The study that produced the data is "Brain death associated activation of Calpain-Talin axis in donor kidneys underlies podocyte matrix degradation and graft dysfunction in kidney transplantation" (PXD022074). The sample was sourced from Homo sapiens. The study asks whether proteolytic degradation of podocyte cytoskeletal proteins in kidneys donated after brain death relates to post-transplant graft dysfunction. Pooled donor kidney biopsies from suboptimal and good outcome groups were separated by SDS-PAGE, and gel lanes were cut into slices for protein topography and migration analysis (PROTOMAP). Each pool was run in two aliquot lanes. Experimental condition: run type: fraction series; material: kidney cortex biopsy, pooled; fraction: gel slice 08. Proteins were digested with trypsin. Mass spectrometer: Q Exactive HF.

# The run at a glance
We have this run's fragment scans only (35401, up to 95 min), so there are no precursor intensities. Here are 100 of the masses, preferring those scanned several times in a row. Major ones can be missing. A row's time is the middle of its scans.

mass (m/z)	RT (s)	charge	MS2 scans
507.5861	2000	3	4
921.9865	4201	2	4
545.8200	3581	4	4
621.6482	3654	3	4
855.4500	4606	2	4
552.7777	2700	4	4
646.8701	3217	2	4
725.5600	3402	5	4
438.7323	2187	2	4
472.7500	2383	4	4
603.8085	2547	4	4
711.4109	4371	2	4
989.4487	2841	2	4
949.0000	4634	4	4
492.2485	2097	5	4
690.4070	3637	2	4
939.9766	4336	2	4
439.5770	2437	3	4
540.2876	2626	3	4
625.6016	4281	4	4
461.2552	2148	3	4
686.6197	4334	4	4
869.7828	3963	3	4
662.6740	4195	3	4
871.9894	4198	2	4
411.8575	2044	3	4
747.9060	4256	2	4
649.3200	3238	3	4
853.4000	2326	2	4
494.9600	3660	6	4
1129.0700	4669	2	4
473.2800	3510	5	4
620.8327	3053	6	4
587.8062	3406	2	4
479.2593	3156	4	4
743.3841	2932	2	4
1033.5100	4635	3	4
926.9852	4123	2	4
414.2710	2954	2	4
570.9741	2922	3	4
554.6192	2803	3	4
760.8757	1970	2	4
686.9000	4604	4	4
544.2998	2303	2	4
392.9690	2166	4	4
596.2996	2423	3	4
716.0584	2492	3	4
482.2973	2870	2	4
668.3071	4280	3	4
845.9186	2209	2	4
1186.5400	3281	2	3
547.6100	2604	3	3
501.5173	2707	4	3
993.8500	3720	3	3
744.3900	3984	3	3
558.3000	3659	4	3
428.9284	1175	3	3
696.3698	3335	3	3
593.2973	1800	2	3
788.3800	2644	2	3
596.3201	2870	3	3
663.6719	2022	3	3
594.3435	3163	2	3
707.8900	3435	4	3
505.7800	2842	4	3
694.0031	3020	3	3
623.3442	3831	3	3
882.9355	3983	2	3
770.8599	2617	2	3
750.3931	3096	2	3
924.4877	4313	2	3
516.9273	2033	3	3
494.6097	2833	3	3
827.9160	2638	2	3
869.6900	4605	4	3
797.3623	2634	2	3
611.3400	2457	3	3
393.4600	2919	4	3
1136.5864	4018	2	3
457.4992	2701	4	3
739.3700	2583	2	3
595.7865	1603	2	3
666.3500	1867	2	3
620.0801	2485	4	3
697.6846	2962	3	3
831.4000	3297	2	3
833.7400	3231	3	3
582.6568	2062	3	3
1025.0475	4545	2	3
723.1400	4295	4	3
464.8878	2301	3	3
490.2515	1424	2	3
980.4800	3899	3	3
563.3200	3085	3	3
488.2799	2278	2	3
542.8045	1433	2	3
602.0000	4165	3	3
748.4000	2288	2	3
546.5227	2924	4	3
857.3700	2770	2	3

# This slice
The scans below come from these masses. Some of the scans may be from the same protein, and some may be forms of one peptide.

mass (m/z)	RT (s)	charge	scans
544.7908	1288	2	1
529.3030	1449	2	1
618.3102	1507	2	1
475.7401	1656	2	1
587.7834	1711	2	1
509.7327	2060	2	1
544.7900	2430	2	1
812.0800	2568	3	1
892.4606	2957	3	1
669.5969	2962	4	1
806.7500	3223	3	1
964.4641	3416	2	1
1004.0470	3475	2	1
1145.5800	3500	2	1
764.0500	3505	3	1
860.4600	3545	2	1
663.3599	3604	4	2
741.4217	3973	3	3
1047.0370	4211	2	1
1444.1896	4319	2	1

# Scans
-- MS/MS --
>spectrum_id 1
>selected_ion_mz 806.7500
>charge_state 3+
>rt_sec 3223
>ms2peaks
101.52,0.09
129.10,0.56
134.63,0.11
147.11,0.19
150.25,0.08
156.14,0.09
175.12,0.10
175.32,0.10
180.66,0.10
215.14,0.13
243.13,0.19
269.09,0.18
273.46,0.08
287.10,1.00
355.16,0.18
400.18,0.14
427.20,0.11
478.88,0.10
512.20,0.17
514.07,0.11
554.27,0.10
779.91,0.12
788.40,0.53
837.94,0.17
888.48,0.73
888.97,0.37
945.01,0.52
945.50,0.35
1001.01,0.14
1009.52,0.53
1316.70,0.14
ID: DGNIEITVGSDMKNQIEQLGKK selected as M+1 (probable)
Protein: Alpha-aminoadipic semialdehyde synthase, mitochondrial (AASS, Q9UDR5)
Assignments: y1-H2O+ 129.10; y1+ 147.11; internal-IT 215.14; internal-IE 243.13; b3-H2O+ 269.09; b3+ 287.10; b4+ 400.18; b5-NH3+ 512.20; y14-NH3++ 779.91; y14++ 788.40; y15++ 837.94; y16++ 888.48; y17++ 945.01; y18-NH3++ 1001.01; y18++ 1009.52

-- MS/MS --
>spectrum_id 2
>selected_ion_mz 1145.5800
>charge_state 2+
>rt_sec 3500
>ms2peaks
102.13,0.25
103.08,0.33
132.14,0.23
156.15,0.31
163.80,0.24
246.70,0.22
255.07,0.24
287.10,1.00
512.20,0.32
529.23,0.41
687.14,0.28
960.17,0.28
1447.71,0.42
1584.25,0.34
ID: DGNIEITVGSDMKNQIEQLGK selected as M+1 (possible)
Protein: Alpha-aminoadipic semialdehyde synthase, mitochondrial (AASS, Q9UDR5), if the peptide is right
Assignments: b3+ 287.10; b5-NH3+ 512.20; b5+ 529.23; y13+ 1447.71

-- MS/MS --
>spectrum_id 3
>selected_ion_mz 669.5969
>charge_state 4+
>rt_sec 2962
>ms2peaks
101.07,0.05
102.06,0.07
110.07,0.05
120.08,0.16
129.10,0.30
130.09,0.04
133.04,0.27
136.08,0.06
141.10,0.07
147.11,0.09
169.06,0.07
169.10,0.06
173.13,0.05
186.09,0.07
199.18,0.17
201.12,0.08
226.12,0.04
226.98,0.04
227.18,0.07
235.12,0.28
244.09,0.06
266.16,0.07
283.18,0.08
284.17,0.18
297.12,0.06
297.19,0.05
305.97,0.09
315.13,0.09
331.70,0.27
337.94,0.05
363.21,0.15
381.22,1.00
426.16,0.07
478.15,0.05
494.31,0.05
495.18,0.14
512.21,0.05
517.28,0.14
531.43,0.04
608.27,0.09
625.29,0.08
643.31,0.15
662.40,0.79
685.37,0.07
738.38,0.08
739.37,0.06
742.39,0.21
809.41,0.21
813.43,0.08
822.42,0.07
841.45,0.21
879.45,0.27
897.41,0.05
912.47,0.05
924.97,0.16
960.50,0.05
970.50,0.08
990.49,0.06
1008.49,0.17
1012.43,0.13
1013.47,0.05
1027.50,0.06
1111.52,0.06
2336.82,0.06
ID: QDAQSLLAPGKFSPAGVEGC[Carbamidomethyl]PALPHK (confident)
Protein: Alpha-aminoadipic semialdehyde synthase, mitochondrial (AASS, Q9UDR5)
Assignments: a1+ 101.07; imm E 102.06; imm H 110.07; imm F 120.08; y1-H2O+ 129.10; y1-NH3+ 130.09; imm C(cam) 133.04; internal-AP-CO 141.10; y1+ 147.11; internal-AP 169.10; internal-SL-CO 173.13; internal-LL-CO 199.18; internal-SL 201.12; internal-APG 226.12; internal-LL 227.18; internal-PH 235.12; b2+ 244.09; y2-H2O+ 266.16; y5++ 283.18; y2+ 284.17; b3-H2O+ 297.12; b3+ 315.13; y6++ 331.70; y3-H2O+ 363.21; y3+ 381.22; b4-NH3+ 426.16; y4+ 494.31; b5-H2O+ 512.21; internal-PGKFS 517.28; b6-H2O+ 625.29; b6+ 643.31; y6+ 662.40; b7-H2O+ 738.38; b7-NH3+ 739.37; b8-H2O+ 809.41; y7+ 822.42; y8+ 879.45; y18++ 924.97; y19++ 960.50; y9-H2O+ 990.49; y9+ 1008.49

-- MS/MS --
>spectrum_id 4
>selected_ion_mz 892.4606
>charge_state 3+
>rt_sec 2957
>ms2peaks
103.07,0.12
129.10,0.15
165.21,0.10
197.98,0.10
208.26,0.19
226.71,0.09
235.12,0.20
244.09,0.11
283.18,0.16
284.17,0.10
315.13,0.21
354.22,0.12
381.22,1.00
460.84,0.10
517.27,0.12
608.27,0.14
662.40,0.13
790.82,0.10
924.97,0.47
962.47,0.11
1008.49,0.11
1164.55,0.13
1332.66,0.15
Same neutral mass as scan 3, in a different charge state and at about the same time. The peaks in common include scan 3's b2+, b3+, y2+, y3+, y5++, y6+, y9+ and y18++.
ID: QDAQSLLAPGKFSPAGVEGC[Carbamidomethyl]PALPHK (probable)
Protein: Alpha-aminoadipic semialdehyde synthase, mitochondrial (AASS, Q9UDR5)
Assignments: y1-H2O+ 129.10; internal-PH 235.12; b2+ 244.09; y5++ 283.18; y2+ 284.17; b3+ 315.13; y3+ 381.22; internal-PGKFS 517.27; y6+ 662.40; y18++ 924.97; y9+ 1008.49; y13+ 1332.66

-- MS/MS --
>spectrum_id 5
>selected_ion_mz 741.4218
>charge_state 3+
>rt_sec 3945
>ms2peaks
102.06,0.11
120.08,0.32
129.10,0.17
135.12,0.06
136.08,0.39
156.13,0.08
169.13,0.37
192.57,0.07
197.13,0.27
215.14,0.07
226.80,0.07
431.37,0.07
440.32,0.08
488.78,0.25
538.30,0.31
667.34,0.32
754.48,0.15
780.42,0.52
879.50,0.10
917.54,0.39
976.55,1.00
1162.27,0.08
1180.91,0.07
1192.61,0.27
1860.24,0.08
ID: KVLVLGSGYISEPVLEYLSR (probable)
Protein: Alpha-aminoadipic semialdehyde synthase, mitochondrial (AASS, Q9UDR5)
Assignments: imm E 102.06; imm Y 136.08; internal-PV-CO 169.13; internal-PV 197.13; b4+ 440.32; y8++ 488.78; y4+ 538.30; y5+ 667.34; b8+ 754.48; y6+ 780.42; y7+ 879.50; b9+ 917.54; y8+ 976.55; y10+ 1192.61

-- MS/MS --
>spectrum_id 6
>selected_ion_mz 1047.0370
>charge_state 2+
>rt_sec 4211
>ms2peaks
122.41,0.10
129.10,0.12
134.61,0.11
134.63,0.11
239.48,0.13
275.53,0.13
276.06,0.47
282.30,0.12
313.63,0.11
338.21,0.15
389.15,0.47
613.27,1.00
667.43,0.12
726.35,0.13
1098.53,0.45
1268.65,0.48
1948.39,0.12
ID: [Gln->pyro-Glu]-QLLC[Carbamidomethyl]DLVGISPSSEHDVLK (probable)
Protein: Alpha-aminoadipic semialdehyde synthase, mitochondrial (AASS, Q9UDR5)
Assignments: y1-H2O+ 129.10; internal-C[Carbamidomethyl]D 276.06; b3+ 338.21; internal-LC[Carbamidomethyl]D 389.15; b5+ 613.27; b6+ 726.35; y10+ 1098.53; y12+ 1268.65

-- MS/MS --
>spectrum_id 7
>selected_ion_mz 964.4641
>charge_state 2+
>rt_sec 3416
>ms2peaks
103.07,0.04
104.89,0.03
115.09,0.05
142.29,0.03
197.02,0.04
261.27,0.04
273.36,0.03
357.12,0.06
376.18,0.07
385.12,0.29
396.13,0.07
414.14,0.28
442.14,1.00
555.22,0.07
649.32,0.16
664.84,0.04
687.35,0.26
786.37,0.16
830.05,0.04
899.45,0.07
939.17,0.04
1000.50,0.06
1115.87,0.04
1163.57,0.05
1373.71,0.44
ID: C[Pyro-carbamidomethyl]SGPGLPLYTLHSSVNDK (likely)
Protein: Dipeptidyl peptidase 4 (DPP4, P27487), if the peptide is right
Assignments: a4+ 357.12; y3+ 376.18; b4+ 385.12; a5+ 414.14; b5+ 442.14; b6+ 555.22; y6+ 649.32; y12++ 687.35; y7+ 786.37; y8+ 899.45; y9+ 1000.50; y10+ 1163.57; y12+ 1373.71

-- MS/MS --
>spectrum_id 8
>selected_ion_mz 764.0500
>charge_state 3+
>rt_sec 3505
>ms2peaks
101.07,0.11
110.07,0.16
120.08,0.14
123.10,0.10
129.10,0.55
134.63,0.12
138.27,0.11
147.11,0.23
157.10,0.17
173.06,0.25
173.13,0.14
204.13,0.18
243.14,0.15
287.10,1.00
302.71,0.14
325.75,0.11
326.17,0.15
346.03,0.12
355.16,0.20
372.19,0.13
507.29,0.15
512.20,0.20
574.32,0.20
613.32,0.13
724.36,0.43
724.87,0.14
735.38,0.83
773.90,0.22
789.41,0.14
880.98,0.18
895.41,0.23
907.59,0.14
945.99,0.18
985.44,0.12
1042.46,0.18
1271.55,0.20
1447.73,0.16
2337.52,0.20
ID: DGNIEITVGSDMKNQIEQLGK selected as M+1 (probable)
Protein: Alpha-aminoadipic semialdehyde synthase, mitochondrial (AASS, Q9UDR5)
Assignments: imm Q 101.07; y1-H2O+ 129.10; y1+ 147.11; b2+ 173.06; y2+ 204.13; b3+ 287.10; b5-NH3+ 512.20; y5+ 574.32; y13++ 724.36; y14++ 773.90; y16++ 880.98; y13+ 1447.73

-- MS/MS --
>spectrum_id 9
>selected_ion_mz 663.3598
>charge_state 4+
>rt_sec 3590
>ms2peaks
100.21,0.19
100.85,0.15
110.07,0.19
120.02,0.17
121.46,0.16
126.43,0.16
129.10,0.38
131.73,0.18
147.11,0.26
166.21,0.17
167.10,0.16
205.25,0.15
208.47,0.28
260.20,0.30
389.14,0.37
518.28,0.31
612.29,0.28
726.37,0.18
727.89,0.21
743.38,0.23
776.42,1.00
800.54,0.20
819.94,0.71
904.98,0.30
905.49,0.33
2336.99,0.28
ID: QLLC[Carbamidomethyl]DLVGISPSSEHDVLKEAVLK (probable)
Protein: Alpha-aminoadipic semialdehyde synthase, mitochondrial (AASS, Q9UDR5)
Assignments: imm H 110.07; y1-H2O+ 129.10; y1+ 147.11; y2+ 260.20; b5-H2O+ 612.29; y13++ 727.89; b6+ 743.38; y14++ 776.42; y7+ 800.54; y15++ 819.94; y17++ 904.98

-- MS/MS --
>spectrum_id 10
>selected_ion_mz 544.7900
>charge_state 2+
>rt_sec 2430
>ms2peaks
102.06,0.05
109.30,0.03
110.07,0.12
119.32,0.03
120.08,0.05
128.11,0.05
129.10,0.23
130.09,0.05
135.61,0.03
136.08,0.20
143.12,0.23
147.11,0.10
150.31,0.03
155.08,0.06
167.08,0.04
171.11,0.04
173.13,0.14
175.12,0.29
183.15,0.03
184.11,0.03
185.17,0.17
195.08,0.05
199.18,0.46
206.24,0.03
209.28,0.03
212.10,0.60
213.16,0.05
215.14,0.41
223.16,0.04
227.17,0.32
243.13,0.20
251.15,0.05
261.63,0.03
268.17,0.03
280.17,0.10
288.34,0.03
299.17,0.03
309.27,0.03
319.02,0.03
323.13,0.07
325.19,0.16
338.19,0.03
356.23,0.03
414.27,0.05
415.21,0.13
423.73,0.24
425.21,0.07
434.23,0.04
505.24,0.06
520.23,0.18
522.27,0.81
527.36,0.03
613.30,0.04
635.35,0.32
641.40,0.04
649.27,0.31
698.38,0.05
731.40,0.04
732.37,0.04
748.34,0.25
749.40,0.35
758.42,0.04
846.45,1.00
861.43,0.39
ID: IEPNLPSYR (confident)
Protein: Dipeptidyl peptidase 4 (DPP4, P27487)
Assignments: imm E 102.06; imm Y 136.08; y1+ 175.12; internal-PN-CO 184.11; internal-PN 212.10; a2+ 215.14; b2+ 243.13; y4++ 261.63; internal-PNL 325.19; y2+ 338.19; y7-NH3++ 415.21; y7++ 423.73; y3+ 425.21; y4-NH3+ 505.24; y4+ 522.27; y5+ 635.35; y6-NH3+ 732.37; y6+ 749.40; y7+ 846.45

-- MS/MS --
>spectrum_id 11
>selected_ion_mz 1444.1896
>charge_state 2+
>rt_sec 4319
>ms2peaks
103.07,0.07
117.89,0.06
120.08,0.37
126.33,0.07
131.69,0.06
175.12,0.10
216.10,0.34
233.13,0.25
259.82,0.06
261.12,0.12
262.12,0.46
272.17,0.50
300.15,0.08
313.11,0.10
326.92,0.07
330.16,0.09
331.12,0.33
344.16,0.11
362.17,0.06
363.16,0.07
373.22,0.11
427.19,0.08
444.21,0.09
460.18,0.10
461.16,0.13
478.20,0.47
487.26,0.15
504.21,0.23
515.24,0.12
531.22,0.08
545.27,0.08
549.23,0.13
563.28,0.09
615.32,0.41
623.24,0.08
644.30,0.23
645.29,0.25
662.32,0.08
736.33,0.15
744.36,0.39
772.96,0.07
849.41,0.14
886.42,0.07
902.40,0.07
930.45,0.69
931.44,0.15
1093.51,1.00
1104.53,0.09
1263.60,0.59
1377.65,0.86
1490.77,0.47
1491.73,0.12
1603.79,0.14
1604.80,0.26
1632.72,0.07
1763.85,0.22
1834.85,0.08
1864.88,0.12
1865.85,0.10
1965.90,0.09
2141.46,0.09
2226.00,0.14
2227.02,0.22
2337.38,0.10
ID: FNTDIAPYTTC[Carbamidomethyl]LINGIYWEQNTPR (probable)
Protein: Alpha-aminoadipic semialdehyde synthase, mitochondrial (AASS, Q9UDR5)
Assignments: imm F 120.08; y1+ 175.12; internal-NT 216.10; internal-PY-CO 233.13; internal-PY 261.12; b2+ 262.12; y2+ 272.17; internal-DIA 300.15; internal-NTD-H2O 313.11; internal-TDI 330.16; internal-NTD 331.12; internal-QNT 344.16; internal-PYT 362.17; b3+ 363.16; y3+ 373.22; internal-NTDI 444.21; b4-H2O+ 460.18; b4-NH3+ 461.16; b4+ 478.20; y4+ 487.26; y5+ 615.32; internal-PYTTC[Carbamidomethyl] 623.24; b6-H2O+ 644.30; b6-NH3+ 645.29; b6+ 662.32; internal-PYTTC[Carbamidomethyl]L 736.33; y6+ 744.36; y7+ 930.45; y8+ 1093.51; y18-H2O++ 1104.53; y10+ 1263.60; y11+ 1377.65; y12+ 1490.77; y13+ 1603.79; y13+ 13C 1604.80; y14+ 1763.85; y15+ 1864.88

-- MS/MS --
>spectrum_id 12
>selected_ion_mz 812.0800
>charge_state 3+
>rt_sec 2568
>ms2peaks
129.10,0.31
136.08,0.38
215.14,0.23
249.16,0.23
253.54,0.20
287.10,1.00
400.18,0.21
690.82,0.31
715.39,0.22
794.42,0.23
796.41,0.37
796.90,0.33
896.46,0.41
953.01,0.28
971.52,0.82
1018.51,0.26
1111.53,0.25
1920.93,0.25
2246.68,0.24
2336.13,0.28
ID: DGNIEITVGSDM[Oxidation]KNQIEQLGKK selected as M+1 (possible)
Protein: Alpha-aminoadipic semialdehyde synthase, mitochondrial (AASS, Q9UDR5), if the peptide is right
Assignments: y1-H2O+ 129.10; b3+ 287.10; b4+ 400.18; y14++ 796.41; y16++ 896.46; y17++ 953.01

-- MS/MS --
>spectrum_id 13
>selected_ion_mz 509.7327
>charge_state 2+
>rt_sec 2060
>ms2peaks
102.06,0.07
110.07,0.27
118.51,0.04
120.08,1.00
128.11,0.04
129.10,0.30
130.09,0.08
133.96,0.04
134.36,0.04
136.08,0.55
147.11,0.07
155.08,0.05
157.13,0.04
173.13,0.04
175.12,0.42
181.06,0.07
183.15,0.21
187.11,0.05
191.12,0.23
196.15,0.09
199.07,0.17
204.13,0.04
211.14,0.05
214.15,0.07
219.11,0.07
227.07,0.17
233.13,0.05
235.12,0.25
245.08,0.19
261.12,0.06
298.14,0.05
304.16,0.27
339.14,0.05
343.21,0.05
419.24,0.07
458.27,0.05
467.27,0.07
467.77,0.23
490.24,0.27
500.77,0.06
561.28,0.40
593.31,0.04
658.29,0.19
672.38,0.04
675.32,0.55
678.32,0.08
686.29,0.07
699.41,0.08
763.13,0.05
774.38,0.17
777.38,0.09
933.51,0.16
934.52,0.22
ID: EDVNAWER (confident)
Protein: Alpha-aminoadipic semialdehyde synthase, mitochondrial (AASS, Q9UDR5)
Assignments: a1+ 102.06; y1+ 175.12; b2-H2O+ 227.07; b2+ 245.08; y2+ 304.16; y3+ 490.24; y4+ 561.28; y5-NH3+ 658.29; y5+ 675.32; y6+ 774.38

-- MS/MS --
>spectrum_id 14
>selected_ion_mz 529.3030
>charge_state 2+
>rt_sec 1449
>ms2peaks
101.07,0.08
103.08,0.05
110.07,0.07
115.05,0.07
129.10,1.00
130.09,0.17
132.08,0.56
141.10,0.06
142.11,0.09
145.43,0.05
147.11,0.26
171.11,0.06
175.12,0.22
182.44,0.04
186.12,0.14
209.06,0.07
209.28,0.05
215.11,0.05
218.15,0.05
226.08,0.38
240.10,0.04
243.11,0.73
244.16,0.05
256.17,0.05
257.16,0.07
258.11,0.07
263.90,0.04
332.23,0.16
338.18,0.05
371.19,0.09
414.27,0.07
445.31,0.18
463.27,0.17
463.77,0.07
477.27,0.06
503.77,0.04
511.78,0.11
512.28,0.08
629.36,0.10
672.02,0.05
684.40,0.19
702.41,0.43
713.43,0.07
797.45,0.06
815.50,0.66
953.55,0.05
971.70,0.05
ID: NQIEQLGKK (confident)
Protein: Alpha-aminoadipic semialdehyde synthase, mitochondrial (AASS, Q9UDR5)
Assignments: imm Q 101.07; y1-H2O+ 129.10; y1-NH3+ 130.09; y1+ 147.11; internal-LG 171.11; internal-GK 186.12; a2+ 215.11; b2-NH3+ 226.08; internal-EQ-H2O 240.10; b2+ 243.11; internal-EQ 258.11; y3+ 332.23; b3-H2O+ 338.18; internal-QIE 371.19; y4+ 445.31; y8-H2O++ 463.27; y8-NH3++ 463.77; y6-H2O+ 684.40; y6+ 702.41; y7+ 815.50

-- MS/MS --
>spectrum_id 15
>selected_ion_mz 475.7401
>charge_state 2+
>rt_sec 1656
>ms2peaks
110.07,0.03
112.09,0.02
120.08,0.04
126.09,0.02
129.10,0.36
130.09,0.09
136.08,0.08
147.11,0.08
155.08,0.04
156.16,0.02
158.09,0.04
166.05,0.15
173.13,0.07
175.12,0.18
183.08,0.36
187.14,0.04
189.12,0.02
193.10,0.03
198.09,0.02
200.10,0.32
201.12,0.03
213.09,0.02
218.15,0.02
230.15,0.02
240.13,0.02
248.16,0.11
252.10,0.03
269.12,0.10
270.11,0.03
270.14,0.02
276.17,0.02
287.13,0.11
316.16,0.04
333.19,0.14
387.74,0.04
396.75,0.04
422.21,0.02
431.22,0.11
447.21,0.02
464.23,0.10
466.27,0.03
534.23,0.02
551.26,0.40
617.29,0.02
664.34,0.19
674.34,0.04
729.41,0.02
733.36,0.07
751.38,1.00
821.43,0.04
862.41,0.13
ID: AQSLSMGTR (confident)
Protein: Alpha-aminoadipic semialdehyde synthase, mitochondrial (AASS, Q9UDR5)
Assignments: imm R-NH3 112.09; y1-NH3+ 158.09; internal-SL-CO 173.13; y1+ 175.12; b2-NH3+ 183.08; b2+ 200.10; internal-SL 201.12; b3-H2O+ 269.12; b3-NH3+ 270.11; y2+ 276.17; b3+ 287.13; y3-NH3+ 316.16; y3+ 333.19; y8-H2O++ 431.22; y4-NH3+ 447.21; y4+ 464.23; y5-NH3+ 534.23; y5+ 551.26; y6+ 664.34; y7-H2O+ 733.36; y7+ 751.38; y8-NH3+ 862.41

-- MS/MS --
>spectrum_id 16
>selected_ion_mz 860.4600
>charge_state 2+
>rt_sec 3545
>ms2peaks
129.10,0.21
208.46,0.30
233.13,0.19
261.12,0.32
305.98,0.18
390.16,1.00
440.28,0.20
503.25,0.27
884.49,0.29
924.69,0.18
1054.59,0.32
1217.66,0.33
ID: [Delta:H(2)C(2)]-YAEIYGISSAHTLLR (possible)
Protein: Alpha-aminoadipic semialdehyde synthase, mitochondrial (AASS, Q9UDR5), if the peptide is right
Assignments: a2+ 233.13; b2+ 261.12; b3+ 390.16; b4+ 503.25; y8+ 884.49; y10+ 1054.59; y11+ 1217.66

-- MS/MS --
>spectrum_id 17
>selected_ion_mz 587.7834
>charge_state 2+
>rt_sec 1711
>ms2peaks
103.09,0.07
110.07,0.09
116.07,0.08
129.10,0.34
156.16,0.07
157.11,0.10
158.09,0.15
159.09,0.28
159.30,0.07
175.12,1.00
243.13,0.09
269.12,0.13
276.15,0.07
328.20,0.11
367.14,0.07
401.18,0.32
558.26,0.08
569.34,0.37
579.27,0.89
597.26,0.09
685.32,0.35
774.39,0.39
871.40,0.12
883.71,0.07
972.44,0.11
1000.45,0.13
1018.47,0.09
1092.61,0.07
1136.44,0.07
Relative to scan 13, the neutral mass is about 156.10 Da heavier. Recurring here: that scan's y1+ and y6+. Shifted by that mass: that scan's b2+ to 401.18 (b3+ here).
ID: REDVNAWER (confident)
Protein: Alpha-aminoadipic semialdehyde synthase, mitochondrial (AASS, Q9UDR5)
Assignments: y1-H2O+ 157.11; y1-NH3+ 158.09; imm W 159.09; y1+ 175.12; b2-NH3+ 269.12; b3+ 401.18; p-NH3++ 579.27; b5-NH3+ 597.26; b6+ 685.32; y6+ 774.39; b7+ 871.40; b8+ 1000.45; y8+ 1018.47

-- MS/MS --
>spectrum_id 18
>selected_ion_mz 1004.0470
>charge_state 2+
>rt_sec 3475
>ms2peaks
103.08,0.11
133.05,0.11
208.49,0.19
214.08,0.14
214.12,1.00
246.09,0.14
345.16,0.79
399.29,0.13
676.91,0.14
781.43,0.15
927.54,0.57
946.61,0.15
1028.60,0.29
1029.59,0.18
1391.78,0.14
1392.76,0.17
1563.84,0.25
ID: VNMVTASYITPALKELEK (probable)
Protein: Alpha-aminoadipic semialdehyde synthase, mitochondrial (AASS, Q9UDR5)
Assignments: b2+ 214.12; internal-NM 246.09; b3+ 345.16; y8+ 927.54; y9+ 1028.60; y12+ 1391.78; y14+ 1563.84

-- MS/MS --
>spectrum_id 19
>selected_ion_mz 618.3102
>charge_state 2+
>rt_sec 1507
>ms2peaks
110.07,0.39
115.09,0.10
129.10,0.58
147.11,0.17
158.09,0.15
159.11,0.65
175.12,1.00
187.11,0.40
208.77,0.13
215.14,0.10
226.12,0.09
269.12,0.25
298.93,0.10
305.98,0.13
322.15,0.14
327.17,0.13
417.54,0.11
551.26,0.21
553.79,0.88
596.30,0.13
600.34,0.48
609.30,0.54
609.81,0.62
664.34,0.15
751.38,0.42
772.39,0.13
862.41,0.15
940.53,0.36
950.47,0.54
Against scan 15, this peptide measures about 285.14 Da heavier. Shared peaks include scan 15's y1+, y5+, y6+ and y7+.
ID: ERAQSLSMGTR (confident)
Protein: Alpha-aminoadipic semialdehyde synthase, mitochondrial (AASS, Q9UDR5)
Assignments: y1-NH3+ 158.09; y1+ 175.12; b2-NH3+ 269.12; y5+ 551.26; y10++ 553.79; p-H2O++ 609.30; p-NH3++ 609.81; y6+ 664.34; y7+ 751.38; b7+ 772.39; y8-NH3+ 862.41; y9+ 950.47

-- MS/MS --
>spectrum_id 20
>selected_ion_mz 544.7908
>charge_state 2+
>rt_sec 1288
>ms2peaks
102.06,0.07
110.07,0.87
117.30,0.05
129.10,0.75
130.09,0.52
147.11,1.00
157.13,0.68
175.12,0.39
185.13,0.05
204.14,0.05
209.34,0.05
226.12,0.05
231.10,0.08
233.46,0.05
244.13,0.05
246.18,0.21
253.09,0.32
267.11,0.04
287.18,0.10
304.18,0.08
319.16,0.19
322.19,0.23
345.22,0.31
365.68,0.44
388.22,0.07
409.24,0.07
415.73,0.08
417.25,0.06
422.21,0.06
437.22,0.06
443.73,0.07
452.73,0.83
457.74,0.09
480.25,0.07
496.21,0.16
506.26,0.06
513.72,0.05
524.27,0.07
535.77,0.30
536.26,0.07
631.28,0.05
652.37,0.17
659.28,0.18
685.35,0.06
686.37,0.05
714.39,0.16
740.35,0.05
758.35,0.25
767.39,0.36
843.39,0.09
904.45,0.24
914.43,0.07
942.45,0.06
ID: AIHDKDYVK (confident)
Protein: Alpha-aminoadipic semialdehyde synthase, mitochondrial (AASS, Q9UDR5)
Assignments: imm H 110.07; y1-H2O+ 129.10; y1-NH3+ 130.09; y1+ 147.11; a2+ 157.13; b2+ 185.13; internal-DK 244.13; y2+ 246.18; internal-HD 253.09; b3-H2O+ 304.18; b3+ 322.19; y3+ 409.24; b7++ 422.21; b4+ 437.22; y7-H2O++ 443.73; y7++ 452.73; y4-H2O+ 506.26; y4+ 524.27; y5+ 652.37; y6+ 767.39; b7+ 843.39; y7+ 904.45

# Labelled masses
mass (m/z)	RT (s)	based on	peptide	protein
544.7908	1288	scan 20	AIHDKDYVK	AASS
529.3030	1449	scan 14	NQIEQLGKK	AASS
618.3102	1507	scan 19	ERAQSLSMGTR	AASS
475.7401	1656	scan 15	AQSLSMGTR	AASS
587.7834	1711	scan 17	REDVNAWER	AASS
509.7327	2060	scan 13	EDVNAWER	AASS
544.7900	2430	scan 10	IEPNLPSYR	DPP4
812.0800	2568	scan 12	DGNIEITVGSDM[Oxidation]KNQIEQLGKK selected as M+1 (uncertain)	AASS, if the peptide is right
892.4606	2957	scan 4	QDAQSLLAPGKFSPAGVEGC[Carbamidomethyl]PALPHK	AASS
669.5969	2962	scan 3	QDAQSLLAPGKFSPAGVEGC[Carbamidomethyl]PALPHK	AASS
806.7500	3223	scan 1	DGNIEITVGSDMKNQIEQLGKK selected as M+1	AASS
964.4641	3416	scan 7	C[Pyro-carbamidomethyl]SGPGLPLYTLHSSVNDK (uncertain)	DPP4, if the peptide is right
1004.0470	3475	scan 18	VNMVTASYITPALKELEK	AASS
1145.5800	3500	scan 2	DGNIEITVGSDMKNQIEQLGK selected as M+1 (uncertain)	AASS, if the peptide is right
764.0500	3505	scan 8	DGNIEITVGSDMKNQIEQLGK selected as M+1	AASS
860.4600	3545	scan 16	[Delta:H(2)C(2)]-YAEIYGISSAHTLLR (only a guess)	AASS, if the peptide is right
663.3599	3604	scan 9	QLLC[Carbamidomethyl]DLVGISPSSEHDVLKEAVLK	AASS
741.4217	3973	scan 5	KVLVLGSGYISEPVLEYLSR	AASS
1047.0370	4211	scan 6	[Gln->pyro-Glu]-QLLC[Carbamidomethyl]DLVGISPSSEHDVLK	AASS
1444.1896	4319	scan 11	FNTDIAPYTTC[Carbamidomethyl]LINGIYWEQNTPR	AASS

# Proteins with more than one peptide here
- Scans 1, 3, 4, 5, 6, 8, 9, 11, 13, 14, 15, 17, 18, 19 and 20: 14 peptides of Alpha-aminoadipic semialdehyde synthase, mitochondrial (AASS, Q9UDR5). These scans cover residues 30-38, 66-74, 295-318, 323-348, 470-480, 482-523, 571-588 and 762-785 of its 926 residues. Scans 2, 12 and 16 may belong here too.